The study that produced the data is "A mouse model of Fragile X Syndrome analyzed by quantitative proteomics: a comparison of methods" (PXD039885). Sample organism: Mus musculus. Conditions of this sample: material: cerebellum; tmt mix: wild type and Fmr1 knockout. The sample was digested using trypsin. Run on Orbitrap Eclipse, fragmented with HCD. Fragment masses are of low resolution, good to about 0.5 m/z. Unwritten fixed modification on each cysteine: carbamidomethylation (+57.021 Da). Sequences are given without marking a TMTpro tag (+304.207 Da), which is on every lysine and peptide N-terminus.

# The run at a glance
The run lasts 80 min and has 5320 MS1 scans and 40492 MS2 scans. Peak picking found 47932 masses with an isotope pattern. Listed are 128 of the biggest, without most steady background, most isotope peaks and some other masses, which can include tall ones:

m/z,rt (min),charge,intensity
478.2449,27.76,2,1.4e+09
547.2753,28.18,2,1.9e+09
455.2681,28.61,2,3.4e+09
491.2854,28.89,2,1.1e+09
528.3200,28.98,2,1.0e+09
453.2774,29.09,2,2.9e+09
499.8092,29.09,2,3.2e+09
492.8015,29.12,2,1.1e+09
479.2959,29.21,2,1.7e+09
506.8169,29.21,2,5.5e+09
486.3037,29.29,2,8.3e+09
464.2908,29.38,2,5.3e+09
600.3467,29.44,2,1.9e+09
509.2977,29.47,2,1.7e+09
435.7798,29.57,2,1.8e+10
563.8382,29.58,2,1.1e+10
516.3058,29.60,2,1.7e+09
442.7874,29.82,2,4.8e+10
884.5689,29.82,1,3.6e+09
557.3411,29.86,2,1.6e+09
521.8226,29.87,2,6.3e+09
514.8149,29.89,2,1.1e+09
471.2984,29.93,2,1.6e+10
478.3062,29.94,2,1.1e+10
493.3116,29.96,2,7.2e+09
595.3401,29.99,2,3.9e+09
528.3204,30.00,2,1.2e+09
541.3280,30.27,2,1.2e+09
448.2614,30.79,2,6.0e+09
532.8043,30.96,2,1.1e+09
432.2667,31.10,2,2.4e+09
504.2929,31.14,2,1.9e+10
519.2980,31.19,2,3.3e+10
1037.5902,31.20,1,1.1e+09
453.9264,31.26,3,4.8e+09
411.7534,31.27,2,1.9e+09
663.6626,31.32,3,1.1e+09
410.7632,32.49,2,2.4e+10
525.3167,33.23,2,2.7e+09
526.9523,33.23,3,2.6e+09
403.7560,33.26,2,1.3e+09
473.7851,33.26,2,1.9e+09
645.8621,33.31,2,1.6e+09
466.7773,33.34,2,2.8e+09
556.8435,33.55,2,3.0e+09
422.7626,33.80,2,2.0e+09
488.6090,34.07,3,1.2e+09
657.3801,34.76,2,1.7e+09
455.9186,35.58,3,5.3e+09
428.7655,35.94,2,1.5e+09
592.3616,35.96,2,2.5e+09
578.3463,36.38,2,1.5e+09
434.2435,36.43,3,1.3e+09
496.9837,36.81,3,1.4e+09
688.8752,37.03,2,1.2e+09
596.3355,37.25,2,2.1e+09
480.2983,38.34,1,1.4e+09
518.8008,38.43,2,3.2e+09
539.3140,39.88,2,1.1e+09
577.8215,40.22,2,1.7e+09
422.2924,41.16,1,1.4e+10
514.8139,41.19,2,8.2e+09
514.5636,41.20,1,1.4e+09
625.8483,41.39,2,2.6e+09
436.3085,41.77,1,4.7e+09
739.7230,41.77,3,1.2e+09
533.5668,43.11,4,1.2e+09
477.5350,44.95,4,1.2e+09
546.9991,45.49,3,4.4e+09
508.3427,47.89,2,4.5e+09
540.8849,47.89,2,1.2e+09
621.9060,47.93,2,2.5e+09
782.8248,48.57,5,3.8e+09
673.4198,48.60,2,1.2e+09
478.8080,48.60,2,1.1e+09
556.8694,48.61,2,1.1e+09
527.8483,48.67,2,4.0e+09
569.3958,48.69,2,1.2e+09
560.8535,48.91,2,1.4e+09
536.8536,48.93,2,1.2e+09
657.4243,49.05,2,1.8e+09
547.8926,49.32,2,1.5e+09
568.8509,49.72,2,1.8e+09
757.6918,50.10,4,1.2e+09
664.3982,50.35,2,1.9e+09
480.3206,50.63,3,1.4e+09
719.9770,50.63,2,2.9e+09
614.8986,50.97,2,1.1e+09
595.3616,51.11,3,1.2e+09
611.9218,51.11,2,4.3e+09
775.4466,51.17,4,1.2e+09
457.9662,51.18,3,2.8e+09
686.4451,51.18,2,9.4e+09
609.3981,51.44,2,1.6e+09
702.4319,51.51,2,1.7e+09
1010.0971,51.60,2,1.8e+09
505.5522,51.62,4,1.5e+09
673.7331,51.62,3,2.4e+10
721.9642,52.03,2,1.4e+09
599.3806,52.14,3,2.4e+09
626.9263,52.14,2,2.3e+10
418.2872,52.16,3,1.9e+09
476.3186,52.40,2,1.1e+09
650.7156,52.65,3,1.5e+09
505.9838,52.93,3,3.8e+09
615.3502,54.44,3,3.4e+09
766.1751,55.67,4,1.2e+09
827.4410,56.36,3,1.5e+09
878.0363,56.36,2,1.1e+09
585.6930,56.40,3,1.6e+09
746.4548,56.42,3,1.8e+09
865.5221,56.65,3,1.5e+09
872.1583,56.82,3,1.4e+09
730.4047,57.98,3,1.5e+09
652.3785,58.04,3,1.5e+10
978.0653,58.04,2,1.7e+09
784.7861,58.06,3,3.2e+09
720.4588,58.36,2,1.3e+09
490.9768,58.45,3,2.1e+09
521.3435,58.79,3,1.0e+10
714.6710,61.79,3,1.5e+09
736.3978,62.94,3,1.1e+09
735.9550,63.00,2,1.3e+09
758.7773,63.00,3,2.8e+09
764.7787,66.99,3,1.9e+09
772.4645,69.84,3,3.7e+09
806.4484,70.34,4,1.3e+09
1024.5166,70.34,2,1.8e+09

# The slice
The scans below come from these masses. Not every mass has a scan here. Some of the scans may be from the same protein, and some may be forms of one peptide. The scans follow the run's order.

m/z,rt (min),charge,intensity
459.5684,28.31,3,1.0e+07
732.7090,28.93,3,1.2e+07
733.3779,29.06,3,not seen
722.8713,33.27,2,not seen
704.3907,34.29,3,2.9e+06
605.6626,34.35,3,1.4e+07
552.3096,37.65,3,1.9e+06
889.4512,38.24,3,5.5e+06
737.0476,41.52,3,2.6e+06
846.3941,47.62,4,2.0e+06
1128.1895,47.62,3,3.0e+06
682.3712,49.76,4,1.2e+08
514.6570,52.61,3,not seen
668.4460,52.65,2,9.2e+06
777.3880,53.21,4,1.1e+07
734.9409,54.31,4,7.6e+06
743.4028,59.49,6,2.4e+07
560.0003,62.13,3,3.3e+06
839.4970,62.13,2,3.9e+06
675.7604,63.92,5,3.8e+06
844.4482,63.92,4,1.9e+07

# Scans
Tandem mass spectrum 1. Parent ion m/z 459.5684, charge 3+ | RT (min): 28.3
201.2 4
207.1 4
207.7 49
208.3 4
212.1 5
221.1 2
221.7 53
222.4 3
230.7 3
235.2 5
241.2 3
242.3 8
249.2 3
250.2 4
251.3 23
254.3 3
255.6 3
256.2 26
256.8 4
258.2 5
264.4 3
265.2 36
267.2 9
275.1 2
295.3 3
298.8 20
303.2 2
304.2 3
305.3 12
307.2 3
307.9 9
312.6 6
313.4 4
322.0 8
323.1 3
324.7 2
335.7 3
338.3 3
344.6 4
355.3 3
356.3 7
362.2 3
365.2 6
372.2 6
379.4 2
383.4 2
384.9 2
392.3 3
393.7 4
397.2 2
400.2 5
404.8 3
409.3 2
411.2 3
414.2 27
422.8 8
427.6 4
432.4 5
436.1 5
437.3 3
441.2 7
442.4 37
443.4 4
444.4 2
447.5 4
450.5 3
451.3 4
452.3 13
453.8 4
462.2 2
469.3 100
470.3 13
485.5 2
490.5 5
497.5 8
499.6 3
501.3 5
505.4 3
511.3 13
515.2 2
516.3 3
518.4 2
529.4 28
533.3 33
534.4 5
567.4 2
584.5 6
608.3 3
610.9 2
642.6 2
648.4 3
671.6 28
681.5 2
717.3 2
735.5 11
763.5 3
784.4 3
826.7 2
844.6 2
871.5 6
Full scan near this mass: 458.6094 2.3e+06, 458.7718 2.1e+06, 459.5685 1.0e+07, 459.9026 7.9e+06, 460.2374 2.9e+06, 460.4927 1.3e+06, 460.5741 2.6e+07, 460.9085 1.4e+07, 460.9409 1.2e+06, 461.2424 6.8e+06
ID: HSLSDPNM[+15.9949]R
Est. probability: 0.99
Assignments: y4 = 533.3, y4²⁺ = 267.2, y5 = 648.4, y6 = 735.5, b1 = 442.4, b1²⁺ = 221.7, b2 = 529.4, b2²⁺ = 265.2, b5 = 844.6, b5²⁺ = 422.8, y2-NH3 = 305.3, b2-H2O = 511.3, b1+i = 443.4, y4+i = 534.4

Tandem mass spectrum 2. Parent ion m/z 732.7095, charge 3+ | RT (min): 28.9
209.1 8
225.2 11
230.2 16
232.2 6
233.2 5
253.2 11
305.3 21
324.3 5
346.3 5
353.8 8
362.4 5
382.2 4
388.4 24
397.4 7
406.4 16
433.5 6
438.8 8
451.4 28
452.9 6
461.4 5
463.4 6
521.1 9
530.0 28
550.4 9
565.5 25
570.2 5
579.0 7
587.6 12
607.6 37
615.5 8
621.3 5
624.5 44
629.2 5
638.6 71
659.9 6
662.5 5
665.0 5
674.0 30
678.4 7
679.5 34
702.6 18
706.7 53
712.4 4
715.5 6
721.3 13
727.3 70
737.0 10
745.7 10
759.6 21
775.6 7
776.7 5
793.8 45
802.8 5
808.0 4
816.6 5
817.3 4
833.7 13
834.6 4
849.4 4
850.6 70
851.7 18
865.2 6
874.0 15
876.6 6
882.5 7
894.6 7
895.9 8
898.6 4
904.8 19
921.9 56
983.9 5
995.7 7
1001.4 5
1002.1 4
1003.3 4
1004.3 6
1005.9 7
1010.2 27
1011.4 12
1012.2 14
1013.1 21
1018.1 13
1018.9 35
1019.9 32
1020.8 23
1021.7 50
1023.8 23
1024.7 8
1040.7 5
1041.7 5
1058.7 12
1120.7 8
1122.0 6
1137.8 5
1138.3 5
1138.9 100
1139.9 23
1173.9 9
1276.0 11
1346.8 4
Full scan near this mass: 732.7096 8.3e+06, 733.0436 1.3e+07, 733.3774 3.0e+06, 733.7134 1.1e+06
ID: TGSGVSTEDHAGNNNK
Est. probability: 0.99
Assignments: y1 = 451.4, y2 = 565.5, y3 = 679.5, y5 = 850.6, y6 = 921.9, y7 = 1058.7, y7²⁺ = 530.0, y8 = 1173.9, y8²⁺ = 587.6, b1 = 406.4, b3 = 550.4, b4 = 607.6, b5 = 706.7, b7 = 894.6, b8 = 1023.8, b9 = 1138.9, b9²⁺ = 570.2, b10 = 1276.0, b10²⁺ = 638.6, b11 = 1346.8, b11²⁺ = 674.0, b13²⁺ = 759.6, b14²⁺ = 816.6, y5-NH3 = 833.7, y11-H2O²⁺ = 737.0, b7-H2O = 876.6, b9-H2O = 1120.7, y10²⁺ or b12²⁺ = 702.6, y4 or b6 = 793.8, y5-NH3+i = 834.6, y5+i = 851.7, b8+i = 1024.7, b9+i = 1139.9

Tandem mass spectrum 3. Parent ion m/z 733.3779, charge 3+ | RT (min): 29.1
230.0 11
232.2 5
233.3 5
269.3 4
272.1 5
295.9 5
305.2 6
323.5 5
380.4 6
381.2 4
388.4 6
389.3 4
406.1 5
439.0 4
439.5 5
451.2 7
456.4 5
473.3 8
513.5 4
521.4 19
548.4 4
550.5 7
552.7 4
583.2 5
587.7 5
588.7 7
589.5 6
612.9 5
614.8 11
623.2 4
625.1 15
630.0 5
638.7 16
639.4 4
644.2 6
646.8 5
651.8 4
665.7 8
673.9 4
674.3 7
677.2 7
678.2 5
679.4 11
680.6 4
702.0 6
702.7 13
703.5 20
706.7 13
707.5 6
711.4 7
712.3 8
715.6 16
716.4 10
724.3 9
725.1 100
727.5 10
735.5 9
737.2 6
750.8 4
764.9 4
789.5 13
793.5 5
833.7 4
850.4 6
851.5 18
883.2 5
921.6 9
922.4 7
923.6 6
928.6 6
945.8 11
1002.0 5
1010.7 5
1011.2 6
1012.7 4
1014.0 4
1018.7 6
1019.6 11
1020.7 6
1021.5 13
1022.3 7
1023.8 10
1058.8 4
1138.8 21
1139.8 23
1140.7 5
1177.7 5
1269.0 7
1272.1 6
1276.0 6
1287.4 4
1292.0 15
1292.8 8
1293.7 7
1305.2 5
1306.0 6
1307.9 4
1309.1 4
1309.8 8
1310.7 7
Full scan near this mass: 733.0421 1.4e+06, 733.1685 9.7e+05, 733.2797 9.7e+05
ID: TGSGVSTEDHAGNNNK selected as M+2
Est. probability: 0.99
Assignments: y3 = 679.4, y6 = 921.6, y7 = 1058.8, b3 = 550.5, b5 = 706.7, b8 = 1023.8, b9 = 1138.8, b10 = 1276.0, b10²⁺ = 638.7, y10²⁺ or b12²⁺ = 702.7

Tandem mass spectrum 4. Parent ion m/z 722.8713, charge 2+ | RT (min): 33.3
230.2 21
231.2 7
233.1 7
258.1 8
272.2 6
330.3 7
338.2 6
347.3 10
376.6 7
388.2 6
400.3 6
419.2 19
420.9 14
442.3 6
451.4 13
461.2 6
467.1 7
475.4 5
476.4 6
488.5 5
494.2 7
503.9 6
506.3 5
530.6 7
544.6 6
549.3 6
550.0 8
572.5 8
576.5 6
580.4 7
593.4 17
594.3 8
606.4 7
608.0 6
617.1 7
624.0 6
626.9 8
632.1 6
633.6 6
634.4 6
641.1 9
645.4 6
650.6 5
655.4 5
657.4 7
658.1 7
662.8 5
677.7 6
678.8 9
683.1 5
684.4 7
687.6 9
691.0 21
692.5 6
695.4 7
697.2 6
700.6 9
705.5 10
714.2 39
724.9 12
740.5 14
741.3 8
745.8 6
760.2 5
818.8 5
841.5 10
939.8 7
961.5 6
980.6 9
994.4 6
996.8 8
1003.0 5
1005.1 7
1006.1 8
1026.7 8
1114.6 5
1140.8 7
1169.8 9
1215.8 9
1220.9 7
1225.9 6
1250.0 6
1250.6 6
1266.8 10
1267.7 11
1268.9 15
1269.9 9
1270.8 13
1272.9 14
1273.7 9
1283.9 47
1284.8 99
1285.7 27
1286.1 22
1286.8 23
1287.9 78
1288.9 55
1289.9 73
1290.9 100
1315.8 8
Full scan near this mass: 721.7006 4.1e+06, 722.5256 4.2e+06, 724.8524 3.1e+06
ID: NSSFTQEATR
Est. probability: 0.90
Assignments: y3 = 347.3, y4 = 476.4, y6 = 705.5, y9 = 1026.7, b1 = 419.2, b2 = 506.3, b3 = 593.4, b4 = 740.5, b5 = 841.5, b9 = 1270.8, y3-NH3 = 330.3, b2-H2O = 488.5, b3-NH3 = 576.5, p-H2O²⁺ = 714.2, b3+i = 594.3

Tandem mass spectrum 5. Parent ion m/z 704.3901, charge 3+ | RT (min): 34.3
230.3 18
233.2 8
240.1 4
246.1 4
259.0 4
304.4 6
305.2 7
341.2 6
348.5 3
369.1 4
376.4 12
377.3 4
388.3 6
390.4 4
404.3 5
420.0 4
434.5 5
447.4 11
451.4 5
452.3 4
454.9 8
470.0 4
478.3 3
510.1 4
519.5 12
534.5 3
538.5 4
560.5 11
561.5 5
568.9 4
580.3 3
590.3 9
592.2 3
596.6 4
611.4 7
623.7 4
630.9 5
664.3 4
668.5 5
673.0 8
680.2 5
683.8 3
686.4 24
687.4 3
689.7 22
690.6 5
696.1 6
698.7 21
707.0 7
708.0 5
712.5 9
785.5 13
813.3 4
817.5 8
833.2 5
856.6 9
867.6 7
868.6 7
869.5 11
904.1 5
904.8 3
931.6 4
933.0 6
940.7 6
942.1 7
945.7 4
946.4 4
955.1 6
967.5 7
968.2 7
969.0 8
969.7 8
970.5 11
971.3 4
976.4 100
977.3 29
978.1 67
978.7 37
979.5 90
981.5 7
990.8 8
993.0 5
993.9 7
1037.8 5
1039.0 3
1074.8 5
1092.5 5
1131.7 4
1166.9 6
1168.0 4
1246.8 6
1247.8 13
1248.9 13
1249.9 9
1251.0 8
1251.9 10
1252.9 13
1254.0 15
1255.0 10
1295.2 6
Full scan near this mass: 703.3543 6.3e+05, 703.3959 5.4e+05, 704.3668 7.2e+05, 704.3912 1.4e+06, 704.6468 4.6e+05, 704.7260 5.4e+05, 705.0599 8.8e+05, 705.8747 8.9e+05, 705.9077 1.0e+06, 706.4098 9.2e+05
ID: AALEQQEEETKAR
Est. probability: 0.90
Assignments: y2 = 246.1, y5²⁺ = 454.9, y6 = 1037.8, y6²⁺ = 519.5, b1 = 376.4, b2 = 447.4, b3 = 560.5, b4 = 689.7, b5 = 817.5, b6 = 945.7, b12²⁺ = 969.0, p-H2O³⁺ = 698.7, b1+i = 377.3, b3+i = 561.5, b4+i = 690.6

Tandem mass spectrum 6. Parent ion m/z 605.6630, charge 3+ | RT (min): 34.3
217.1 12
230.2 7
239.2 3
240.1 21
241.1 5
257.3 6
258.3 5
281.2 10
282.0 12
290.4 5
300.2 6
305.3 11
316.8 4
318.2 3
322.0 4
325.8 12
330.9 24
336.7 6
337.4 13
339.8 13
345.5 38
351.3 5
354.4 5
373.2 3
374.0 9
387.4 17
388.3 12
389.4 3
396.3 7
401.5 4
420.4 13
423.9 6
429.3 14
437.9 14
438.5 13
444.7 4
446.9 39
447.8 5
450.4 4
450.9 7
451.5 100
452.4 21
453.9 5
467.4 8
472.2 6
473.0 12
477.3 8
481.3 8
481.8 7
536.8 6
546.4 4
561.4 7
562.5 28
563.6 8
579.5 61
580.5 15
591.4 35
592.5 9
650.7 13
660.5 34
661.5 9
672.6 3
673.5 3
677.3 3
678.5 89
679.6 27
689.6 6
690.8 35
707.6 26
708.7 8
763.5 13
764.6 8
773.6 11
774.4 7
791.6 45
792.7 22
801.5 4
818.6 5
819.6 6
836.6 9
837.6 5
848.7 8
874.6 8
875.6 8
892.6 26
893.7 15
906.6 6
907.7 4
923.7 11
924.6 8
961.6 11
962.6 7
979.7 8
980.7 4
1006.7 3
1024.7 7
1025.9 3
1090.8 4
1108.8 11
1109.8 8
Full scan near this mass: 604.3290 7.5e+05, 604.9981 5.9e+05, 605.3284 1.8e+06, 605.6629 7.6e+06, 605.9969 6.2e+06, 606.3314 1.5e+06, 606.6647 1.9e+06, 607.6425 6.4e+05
ID: DGNSLTSEQQK
Est. probability: 0.99
Assignments: y1 = 451.5, y2 = 579.5, y2²⁺ = 290.4, y3 = 707.6, y4 = 836.6, y5 = 923.7, y6 = 1024.7, b1 = 420.4, b2 = 477.3, b3 = 591.4, b4 = 678.5, b5 = 791.6, b5²⁺ = 396.3, b6 = 892.6, b6²⁺ = 446.9, b7 = 979.7, b8 = 1108.8, y2-NH3 = 562.5, y4-H2O = 818.6, y4-NH3 = 819.6, y5-NH3 = 906.6, y6-H2O = 1006.7, b4-H2O = 660.5, b5-H2O = 773.6, b5-H2O²⁺ = 387.4, b6-H2O = 874.6, b6-H2O²⁺ = 437.9, b7-H2O = 961.6, y1+i = 452.4, y2-NH3+i = 563.6, y2+i = 580.5, b3+i = 592.5, b4-H2O+i = 661.5, b4+i = 679.6, y3+i = 708.7, b5-H2O+i = 774.4, b5+i = 792.7, y4+i = 837.6, b6+i = 893.7, y5-NH3+i = 907.7, y5+i = 924.6, b7+i = 980.7, y6+i = 1025.9, b8+i = 1109.8

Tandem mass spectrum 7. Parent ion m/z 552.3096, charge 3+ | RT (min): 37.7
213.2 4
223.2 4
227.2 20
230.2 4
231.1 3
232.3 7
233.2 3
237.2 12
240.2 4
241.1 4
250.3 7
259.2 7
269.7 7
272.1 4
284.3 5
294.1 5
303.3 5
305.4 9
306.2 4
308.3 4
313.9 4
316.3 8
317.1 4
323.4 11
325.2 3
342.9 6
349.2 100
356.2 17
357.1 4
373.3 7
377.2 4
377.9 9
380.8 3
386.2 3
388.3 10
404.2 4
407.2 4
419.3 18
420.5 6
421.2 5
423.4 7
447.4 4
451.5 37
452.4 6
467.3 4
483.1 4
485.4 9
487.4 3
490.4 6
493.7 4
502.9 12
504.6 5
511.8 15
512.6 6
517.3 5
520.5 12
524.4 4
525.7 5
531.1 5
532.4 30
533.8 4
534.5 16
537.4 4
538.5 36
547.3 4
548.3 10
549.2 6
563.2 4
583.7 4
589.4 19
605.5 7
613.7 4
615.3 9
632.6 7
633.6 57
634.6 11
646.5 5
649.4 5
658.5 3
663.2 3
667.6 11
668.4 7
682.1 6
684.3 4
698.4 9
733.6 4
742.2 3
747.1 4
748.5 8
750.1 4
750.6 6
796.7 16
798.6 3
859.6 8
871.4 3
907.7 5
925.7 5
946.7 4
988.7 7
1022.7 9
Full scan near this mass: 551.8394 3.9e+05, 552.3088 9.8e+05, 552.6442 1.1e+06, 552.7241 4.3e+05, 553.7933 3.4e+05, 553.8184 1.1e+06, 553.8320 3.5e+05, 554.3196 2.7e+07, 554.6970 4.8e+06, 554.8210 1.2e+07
ID: NLTPEEESK
Est. probability: 0.99
Assignments: y1 = 451.5, y2 = 538.5, y3 = 667.6, y4 = 796.7, y5 = 925.7, y6 = 1022.7, y6²⁺ = 511.8, b1 = 419.3, b2 = 532.4, b3 = 633.6, b5 = 859.6, b6 = 988.7, y2-H2O = 520.5, a3 = 605.5, b1+i = 420.5, y1+i = 452.4, b3+i = 634.6

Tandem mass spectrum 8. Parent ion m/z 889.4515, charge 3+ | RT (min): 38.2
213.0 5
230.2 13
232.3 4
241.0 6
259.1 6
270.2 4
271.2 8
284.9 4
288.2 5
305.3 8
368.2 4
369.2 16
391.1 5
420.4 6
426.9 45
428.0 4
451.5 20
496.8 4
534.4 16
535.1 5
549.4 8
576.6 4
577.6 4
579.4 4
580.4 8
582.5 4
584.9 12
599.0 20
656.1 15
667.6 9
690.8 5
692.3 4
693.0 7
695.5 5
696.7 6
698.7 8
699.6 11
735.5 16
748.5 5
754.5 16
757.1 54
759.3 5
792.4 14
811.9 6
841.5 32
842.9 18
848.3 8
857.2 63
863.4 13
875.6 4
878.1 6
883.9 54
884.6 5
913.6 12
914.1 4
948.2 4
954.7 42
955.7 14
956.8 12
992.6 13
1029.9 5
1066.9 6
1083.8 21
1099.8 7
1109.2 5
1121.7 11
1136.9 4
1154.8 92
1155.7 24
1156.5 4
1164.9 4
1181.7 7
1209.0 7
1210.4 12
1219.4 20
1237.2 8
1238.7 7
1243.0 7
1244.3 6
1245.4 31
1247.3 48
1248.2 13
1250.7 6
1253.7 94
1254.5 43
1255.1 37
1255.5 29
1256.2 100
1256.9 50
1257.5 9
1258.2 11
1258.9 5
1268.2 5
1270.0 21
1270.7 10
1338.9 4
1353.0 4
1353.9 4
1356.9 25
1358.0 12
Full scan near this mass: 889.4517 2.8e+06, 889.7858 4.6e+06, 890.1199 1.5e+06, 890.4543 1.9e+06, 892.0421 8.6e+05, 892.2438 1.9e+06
ID: KDSQENSDAELSSSEYIR
Est. probability: 0.99
Assignments: y3 = 451.5, y4 = 580.4, y5 = 667.6, y6 = 754.5, y7 = 841.5, y8 = 954.7, y9 = 1083.8, y10 = 1154.8, y11 = 1270.0, y12 = 1356.9, b2²⁺ = 426.9, b5²⁺ = 599.0, b6²⁺ = 656.1, b7²⁺ = 699.6, b8²⁺ = 757.1, b10²⁺ = 857.2, b11²⁺ = 913.6, p-H2O³⁺ = 883.9, y8+i = 955.7, y10+i = 1155.7, y12+i = 1358.0

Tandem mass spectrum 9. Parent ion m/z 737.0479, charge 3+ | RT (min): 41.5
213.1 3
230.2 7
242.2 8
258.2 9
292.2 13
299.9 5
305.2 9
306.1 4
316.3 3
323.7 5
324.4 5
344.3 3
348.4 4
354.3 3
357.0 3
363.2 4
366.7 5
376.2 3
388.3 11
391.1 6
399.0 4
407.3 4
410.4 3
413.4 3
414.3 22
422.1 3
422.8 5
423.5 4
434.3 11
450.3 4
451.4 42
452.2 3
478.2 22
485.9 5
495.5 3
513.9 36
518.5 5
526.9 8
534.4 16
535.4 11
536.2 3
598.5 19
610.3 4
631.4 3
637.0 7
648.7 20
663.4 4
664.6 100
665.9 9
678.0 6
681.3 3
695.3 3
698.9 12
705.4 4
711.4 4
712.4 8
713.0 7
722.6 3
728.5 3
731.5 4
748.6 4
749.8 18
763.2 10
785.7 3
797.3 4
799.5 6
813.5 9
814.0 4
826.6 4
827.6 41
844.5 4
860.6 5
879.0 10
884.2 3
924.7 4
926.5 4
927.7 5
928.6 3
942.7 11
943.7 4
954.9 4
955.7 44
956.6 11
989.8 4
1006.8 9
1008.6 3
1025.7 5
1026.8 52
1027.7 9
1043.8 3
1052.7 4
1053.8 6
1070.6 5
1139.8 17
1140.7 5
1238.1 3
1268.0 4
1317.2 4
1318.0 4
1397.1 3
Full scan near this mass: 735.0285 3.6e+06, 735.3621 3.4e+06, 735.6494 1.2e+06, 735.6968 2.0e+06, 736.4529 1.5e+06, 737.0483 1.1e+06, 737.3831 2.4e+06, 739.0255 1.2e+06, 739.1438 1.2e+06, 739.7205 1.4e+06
ID: ETEYQALQETNM[+15.9949]K
Est. probability: 0.99
Assignments: y1 = 451.4, y2 = 598.5, y3 = 712.4, y4 = 813.5, y5 = 942.7, y6 = 1070.6, b1 = 434.3, b3 = 664.6, b4 = 827.6, b5 = 955.7, b6 = 1026.8, b6²⁺ = 513.9, b7 = 1139.8, b9²⁺ = 698.9, b10²⁺ = 749.8, y5-H2O = 924.7, y6-H2O²⁺ = 526.9, y1+i = 452.2, y5+i = 943.7, b5+i = 956.6, b6+i = 1027.7, b7+i = 1140.7

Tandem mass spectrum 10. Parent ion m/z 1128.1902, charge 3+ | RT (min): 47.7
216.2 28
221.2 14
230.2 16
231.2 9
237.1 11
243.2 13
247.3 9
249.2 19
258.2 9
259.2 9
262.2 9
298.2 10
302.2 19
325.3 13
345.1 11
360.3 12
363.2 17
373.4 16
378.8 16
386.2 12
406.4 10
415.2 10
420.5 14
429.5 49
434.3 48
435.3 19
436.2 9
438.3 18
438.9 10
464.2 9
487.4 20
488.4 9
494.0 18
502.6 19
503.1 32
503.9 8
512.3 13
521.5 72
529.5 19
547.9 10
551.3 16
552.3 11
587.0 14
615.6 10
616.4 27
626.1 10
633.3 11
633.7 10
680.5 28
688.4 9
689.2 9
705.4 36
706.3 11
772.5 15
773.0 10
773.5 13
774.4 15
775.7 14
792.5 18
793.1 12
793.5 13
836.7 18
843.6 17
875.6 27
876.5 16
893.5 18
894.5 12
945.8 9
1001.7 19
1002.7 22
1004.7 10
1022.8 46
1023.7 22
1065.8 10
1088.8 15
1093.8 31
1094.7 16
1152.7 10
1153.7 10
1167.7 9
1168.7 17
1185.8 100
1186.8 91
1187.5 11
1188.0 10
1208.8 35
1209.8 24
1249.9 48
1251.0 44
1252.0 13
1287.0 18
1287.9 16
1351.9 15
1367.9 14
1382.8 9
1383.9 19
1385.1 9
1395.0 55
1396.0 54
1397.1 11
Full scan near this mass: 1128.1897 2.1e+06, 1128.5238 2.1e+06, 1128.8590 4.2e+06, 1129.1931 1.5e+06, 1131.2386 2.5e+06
ID: ESPSSTEADGELYTFNTPSGTAGVETQM[+15.9949]R
Est. probability: 0.99
Assignments: y4 = 551.3, y5 = 680.5, y7 = 836.7, y11 = 1152.7, y12 = 1249.9, b1 = 434.3, b2 = 521.5, b4 = 705.4, b5 = 792.5, b6 = 893.5, b7 = 1022.8, b8 = 1093.8, b9 = 1208.8, b11 = 1395.0, b6-H2O = 875.6, b7-H2O = 1004.7, a1 = 406.4, b1+i = 435.3, b4+i = 706.3, b6-H2O+i = 876.5, b6+i = 894.5, b7+i = 1023.7, b8+i = 1094.7, b9+i = 1209.8, y12+i = 1251.0, b11+i = 1396.0

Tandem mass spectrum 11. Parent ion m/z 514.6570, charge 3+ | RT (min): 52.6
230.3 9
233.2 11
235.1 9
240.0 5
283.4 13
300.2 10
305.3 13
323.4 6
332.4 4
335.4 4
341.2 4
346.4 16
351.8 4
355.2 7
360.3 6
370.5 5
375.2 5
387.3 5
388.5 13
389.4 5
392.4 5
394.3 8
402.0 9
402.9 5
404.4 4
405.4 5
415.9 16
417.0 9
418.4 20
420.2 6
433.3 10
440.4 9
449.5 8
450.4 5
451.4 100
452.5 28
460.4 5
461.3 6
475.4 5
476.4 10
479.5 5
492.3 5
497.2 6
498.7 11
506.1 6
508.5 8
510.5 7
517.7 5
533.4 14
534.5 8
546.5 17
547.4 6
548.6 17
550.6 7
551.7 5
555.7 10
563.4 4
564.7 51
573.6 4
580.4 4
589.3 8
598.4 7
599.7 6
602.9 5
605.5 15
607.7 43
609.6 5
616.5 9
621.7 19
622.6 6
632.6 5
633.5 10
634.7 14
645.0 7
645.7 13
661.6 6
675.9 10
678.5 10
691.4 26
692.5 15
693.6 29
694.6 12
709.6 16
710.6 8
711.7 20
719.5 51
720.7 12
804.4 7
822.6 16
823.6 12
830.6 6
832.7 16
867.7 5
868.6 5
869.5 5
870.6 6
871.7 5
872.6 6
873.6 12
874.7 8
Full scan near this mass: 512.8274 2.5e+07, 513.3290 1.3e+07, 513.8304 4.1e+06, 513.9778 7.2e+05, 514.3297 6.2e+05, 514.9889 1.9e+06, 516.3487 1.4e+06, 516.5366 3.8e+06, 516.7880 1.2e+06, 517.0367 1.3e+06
ID: LM[+15.9949]GSILGVK
Est. probability: 0.85
Assignments: y1 = 451.4, y2 = 550.6, y3 = 607.7, b1 = 418.4, b4 = 709.6, b5 = 822.6, b8²⁺ = 546.5, y2-NH3 = 533.4, b4-H2O²⁺ = 346.4, y1+i = 452.5, b4+i = 710.6

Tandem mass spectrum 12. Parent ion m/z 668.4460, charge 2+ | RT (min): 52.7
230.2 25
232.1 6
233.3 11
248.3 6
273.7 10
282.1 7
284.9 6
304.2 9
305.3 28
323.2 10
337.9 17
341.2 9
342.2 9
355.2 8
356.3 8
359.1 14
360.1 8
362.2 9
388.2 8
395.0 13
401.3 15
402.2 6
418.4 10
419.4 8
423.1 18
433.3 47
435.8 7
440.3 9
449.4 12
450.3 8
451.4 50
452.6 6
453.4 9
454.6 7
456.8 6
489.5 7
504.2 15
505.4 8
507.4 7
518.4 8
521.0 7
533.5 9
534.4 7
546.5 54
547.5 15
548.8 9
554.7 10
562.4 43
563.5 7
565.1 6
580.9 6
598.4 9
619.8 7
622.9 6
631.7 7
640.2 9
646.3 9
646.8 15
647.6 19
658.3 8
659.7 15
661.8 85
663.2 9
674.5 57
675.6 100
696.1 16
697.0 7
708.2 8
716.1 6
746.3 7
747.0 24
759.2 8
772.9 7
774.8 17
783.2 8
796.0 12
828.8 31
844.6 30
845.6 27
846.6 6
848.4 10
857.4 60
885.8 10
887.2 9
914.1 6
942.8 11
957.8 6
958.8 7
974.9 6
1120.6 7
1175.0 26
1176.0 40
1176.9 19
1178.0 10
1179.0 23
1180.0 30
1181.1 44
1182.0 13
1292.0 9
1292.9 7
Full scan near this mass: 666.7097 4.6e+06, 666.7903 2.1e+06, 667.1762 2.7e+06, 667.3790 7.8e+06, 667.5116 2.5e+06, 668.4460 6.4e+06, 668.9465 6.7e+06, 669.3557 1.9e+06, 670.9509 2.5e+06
ID: GSLLPLK
Est. probability: 0.90
Other candidates: GLSLPIK (confidence 0.05)
Assignments under the best match: y1 = 451.4, y3 = 661.8, y4 = 774.8, y4²⁺ = 388.2, y6 = 974.9, b1 = 362.2, b2 = 449.4, b3 = 562.4, b4 = 675.6, b6 = 885.8, y2-H2O = 546.5, y6-NH3 = 957.8, p-H2O²⁺ = 659.7, y1+i = 452.6, y2-H2O+i = 547.5, b3+i = 563.5

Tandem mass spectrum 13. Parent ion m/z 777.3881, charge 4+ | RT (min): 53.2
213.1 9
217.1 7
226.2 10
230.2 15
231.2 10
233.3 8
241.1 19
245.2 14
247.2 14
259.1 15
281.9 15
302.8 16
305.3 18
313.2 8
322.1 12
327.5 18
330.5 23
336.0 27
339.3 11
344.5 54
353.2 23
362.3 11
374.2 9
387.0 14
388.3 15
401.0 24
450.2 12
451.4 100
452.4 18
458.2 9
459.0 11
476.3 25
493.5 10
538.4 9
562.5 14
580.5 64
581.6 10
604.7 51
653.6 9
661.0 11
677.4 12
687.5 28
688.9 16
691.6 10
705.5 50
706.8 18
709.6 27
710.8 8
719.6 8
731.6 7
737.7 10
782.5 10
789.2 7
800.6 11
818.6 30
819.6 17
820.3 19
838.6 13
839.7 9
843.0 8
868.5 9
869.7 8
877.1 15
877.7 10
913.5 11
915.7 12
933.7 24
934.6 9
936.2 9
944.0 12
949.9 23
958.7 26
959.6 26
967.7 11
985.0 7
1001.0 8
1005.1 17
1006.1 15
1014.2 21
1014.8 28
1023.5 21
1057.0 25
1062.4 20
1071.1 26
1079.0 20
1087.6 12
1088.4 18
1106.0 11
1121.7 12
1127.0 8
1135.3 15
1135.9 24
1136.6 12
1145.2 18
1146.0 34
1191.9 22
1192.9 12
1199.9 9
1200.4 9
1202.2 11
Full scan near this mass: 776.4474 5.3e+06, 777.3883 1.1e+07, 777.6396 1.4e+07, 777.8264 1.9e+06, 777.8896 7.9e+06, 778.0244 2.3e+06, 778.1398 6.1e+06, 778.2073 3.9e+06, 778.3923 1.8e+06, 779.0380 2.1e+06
ID: GNQTIDEEYDSIRNSIEEEEK
Est. probability: 0.99
Assignments: y1 = 451.4, y2 = 580.5, y3 = 709.6, y4 = 838.6, y5 = 967.7, y12²⁺ = 877.1, y13²⁺ = 958.7, y14²⁺ = 1023.5, y15²⁺ = 1087.6, y16²⁺ = 1145.2, b1 = 362.3, b2 = 476.3, b3 = 604.7, b4 = 705.5, b5 = 818.6, b6 = 933.7, b13²⁺ = 913.5, b17²⁺ = 1135.3, b18²⁺ = 1199.9, y3-H2O = 691.6, b4-H2O = 687.5, b5-H2O = 800.6, b6-H2O = 915.7, b17-NH3²⁺ = 1127.0, b15²⁺ or y14-H2O²⁺ = 1014.2, y1+i = 452.4, y2+i = 581.6, y3+i = 710.8, y4+i = 839.7, b6+i = 934.6

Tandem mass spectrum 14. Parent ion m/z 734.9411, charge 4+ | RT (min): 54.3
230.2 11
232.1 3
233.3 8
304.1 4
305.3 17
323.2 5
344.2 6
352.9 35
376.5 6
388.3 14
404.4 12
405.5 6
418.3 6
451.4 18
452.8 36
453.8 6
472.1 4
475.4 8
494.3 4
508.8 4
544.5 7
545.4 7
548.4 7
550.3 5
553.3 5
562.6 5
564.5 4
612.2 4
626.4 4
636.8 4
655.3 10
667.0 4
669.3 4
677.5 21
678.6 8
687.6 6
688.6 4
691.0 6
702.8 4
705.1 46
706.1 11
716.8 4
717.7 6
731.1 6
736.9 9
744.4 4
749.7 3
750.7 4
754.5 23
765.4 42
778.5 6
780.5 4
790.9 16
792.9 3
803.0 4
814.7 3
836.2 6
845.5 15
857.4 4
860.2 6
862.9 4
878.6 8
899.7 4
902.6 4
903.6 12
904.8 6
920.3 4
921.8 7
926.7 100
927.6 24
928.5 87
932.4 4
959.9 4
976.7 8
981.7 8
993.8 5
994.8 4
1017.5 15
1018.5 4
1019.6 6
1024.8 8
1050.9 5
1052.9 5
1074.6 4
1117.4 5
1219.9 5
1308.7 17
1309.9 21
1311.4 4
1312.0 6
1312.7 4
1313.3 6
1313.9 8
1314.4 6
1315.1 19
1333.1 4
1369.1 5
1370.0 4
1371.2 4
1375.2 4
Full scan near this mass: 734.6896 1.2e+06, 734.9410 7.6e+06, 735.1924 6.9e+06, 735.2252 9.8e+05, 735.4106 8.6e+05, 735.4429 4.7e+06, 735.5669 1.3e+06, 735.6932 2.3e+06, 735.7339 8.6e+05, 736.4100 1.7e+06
ID: VASDIWKPVLSIDAEPRK
Est. probability: 0.99
Assignments: y1 = 451.4, y3²⁺ = 352.9, y5²⁺ = 452.8, y6 = 1019.6, y8 = 1219.9, y9²⁺ = 667.0, y11²⁺ = 765.4, y14³⁺ = 754.5, y17³⁺ = 845.5, b1 = 404.4, b2 = 475.4, b4 = 677.5, b6 = 976.7, b7²⁺ = 705.1, b13²⁺ = 1017.5, b15²⁺ = 1117.4, y3-NH3 = 687.6, b3-H2O = 544.5, a1 = 376.5, b4+i = 678.6, y3-NH3+i = 688.6

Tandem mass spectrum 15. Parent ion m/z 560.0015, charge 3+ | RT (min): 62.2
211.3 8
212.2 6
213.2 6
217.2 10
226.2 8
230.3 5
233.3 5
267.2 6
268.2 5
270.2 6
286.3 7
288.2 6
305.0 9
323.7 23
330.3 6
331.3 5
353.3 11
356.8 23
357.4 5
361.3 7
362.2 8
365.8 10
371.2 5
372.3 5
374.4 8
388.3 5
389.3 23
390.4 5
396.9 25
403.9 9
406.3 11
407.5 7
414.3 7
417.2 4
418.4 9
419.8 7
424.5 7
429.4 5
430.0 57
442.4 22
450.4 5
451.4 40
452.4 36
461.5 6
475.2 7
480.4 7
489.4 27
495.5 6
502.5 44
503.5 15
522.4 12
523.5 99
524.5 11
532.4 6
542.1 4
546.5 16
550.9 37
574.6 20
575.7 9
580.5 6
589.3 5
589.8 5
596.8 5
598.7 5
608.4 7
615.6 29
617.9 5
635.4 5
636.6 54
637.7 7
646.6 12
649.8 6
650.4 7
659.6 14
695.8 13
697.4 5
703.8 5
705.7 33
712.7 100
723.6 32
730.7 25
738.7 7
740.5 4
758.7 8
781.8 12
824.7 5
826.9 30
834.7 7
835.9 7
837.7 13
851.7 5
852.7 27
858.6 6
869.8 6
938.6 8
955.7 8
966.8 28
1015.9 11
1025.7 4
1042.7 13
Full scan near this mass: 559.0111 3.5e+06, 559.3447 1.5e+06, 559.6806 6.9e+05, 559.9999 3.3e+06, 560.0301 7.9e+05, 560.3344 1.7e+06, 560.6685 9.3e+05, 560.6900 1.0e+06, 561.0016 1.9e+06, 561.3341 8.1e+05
ID: FAISENPLITLR
Est. probability: 0.99
Assignments: y3 = 389.3, y4 = 502.5, y5 = 615.6, y6 = 712.7, y6²⁺ = 356.8, y7 = 826.9, y8 = 955.7, y9 = 1042.7, b2 = 523.5, b3 = 636.6, b4 = 723.6, b5 = 852.7, b6 = 966.8, a1 = 424.5, a2 = 495.5, y3+i = 390.4, y4+i = 503.5, b2+i = 524.5, b3+i = 637.7

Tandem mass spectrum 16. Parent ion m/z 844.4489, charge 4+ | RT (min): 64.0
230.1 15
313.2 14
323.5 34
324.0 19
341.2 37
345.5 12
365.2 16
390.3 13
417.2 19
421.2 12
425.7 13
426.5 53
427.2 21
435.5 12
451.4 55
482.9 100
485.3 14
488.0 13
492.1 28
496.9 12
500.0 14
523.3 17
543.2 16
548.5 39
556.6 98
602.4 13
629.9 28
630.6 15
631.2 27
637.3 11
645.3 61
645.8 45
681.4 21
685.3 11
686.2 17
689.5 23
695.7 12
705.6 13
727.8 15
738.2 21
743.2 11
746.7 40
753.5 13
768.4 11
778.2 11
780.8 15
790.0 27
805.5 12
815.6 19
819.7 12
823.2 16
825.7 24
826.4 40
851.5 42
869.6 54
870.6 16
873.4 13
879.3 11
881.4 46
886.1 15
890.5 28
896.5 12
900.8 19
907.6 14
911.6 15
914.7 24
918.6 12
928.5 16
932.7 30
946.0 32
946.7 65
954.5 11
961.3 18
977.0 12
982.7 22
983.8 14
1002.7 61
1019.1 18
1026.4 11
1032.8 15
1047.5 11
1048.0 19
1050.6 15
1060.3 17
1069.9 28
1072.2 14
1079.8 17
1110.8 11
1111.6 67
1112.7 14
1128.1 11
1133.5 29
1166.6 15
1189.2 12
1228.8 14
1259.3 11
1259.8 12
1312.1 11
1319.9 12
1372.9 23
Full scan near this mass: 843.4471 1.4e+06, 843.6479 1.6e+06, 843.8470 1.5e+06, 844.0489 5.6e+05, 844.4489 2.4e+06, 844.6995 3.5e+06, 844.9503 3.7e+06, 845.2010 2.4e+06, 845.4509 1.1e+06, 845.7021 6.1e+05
ID: M[+15.9949]DNSTIEFLLLQASDGIHHWTPPK
Est. probability: 0.99
Assignments: y1 = 451.4, y2 = 548.5, y3²⁺ = 323.5, y4 = 746.7, y5 = 932.7, y6 = 1069.9, y8 = 1319.9, y12²⁺ = 825.7, y14²⁺ = 946.0, y15²⁺ = 1002.7, b3 = 681.4, b3²⁺ = 341.2, b5 = 869.6, b7 = 1111.6, b7²⁺ = 556.6, y5-H2O = 914.7, b5+i = 870.6, b7+i = 1112.7

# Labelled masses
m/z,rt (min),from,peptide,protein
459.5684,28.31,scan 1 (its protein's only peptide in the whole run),HSLSDPNM[+15.9949]R,Nrbp2 (rests on one peptide)
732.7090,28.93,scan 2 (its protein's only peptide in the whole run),TGSGVSTEDHAGNNNK,Pnma8b (rests on one peptide)
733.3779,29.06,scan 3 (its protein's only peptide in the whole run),TGSGVSTEDHAGNNNK selected as M+2,Pnma8b (rests on one peptide)
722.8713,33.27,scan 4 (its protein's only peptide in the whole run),NSSFTQEATR,Ptpn4 (rests on one peptide)
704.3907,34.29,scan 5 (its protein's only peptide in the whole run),AALEQQEEETKAR,Kank4 (rests on one peptide)
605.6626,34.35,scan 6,DGNSLTSEQQK,Lpcat3
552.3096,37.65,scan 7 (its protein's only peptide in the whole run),NLTPEEESK,Phactr4 (rests on one peptide)
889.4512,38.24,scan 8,KDSQENSDAELSSSEYIR,Champ1
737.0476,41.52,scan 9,ETEYQALQETNM[+15.9949]K,Trip11
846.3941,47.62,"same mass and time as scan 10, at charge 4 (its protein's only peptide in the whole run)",ESPSSTEADGELYTFNTPSGTAGVETQM[+15.9949]R,Gab1 (rests on one peptide)
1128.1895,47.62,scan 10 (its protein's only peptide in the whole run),ESPSSTEADGELYTFNTPSGTAGVETQM[+15.9949]R,Gab1 (rests on one peptide)
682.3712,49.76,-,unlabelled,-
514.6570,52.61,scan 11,LM[+15.9949]GSILGVK,Trip11
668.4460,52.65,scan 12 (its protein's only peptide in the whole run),GSLLPLK,Tjp1 (rests on one peptide)
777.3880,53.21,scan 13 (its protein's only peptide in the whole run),GNQTIDEEYDSIRNSIEEEEK,Slc2a13 (rests on one peptide)
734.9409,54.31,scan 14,VASDIWKPVLSIDAEPRK,Champ1
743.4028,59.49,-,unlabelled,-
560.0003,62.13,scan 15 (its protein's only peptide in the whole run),FAISENPLITLR,Adam22 (rests on one peptide)
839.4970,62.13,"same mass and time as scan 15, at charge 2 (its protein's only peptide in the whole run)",FAISENPLITLR,Adam22 (rests on one peptide)
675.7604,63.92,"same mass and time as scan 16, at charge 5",M[+15.9949]DNSTIEFLLLQASDGIHHWTPPK,Nudt2
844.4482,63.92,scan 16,M[+15.9949]DNSTIEFLLLQASDGIHHWTPPK,Nudt2

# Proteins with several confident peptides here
- Scans 8 and 14: 2 peptides of Chromosome alignment-maintaining phosphoprotein 1 (Champ1, Q8K327). These scans cover residues 500-517 and 611-628 of its 802 residues.
- Scans 9 and 11: 2 peptides of Thyroid hormone receptor interactor 11 (Trip11, B2RY51). These scans cover residues 1473-1485 and 1802-1810 of its 1976 residues.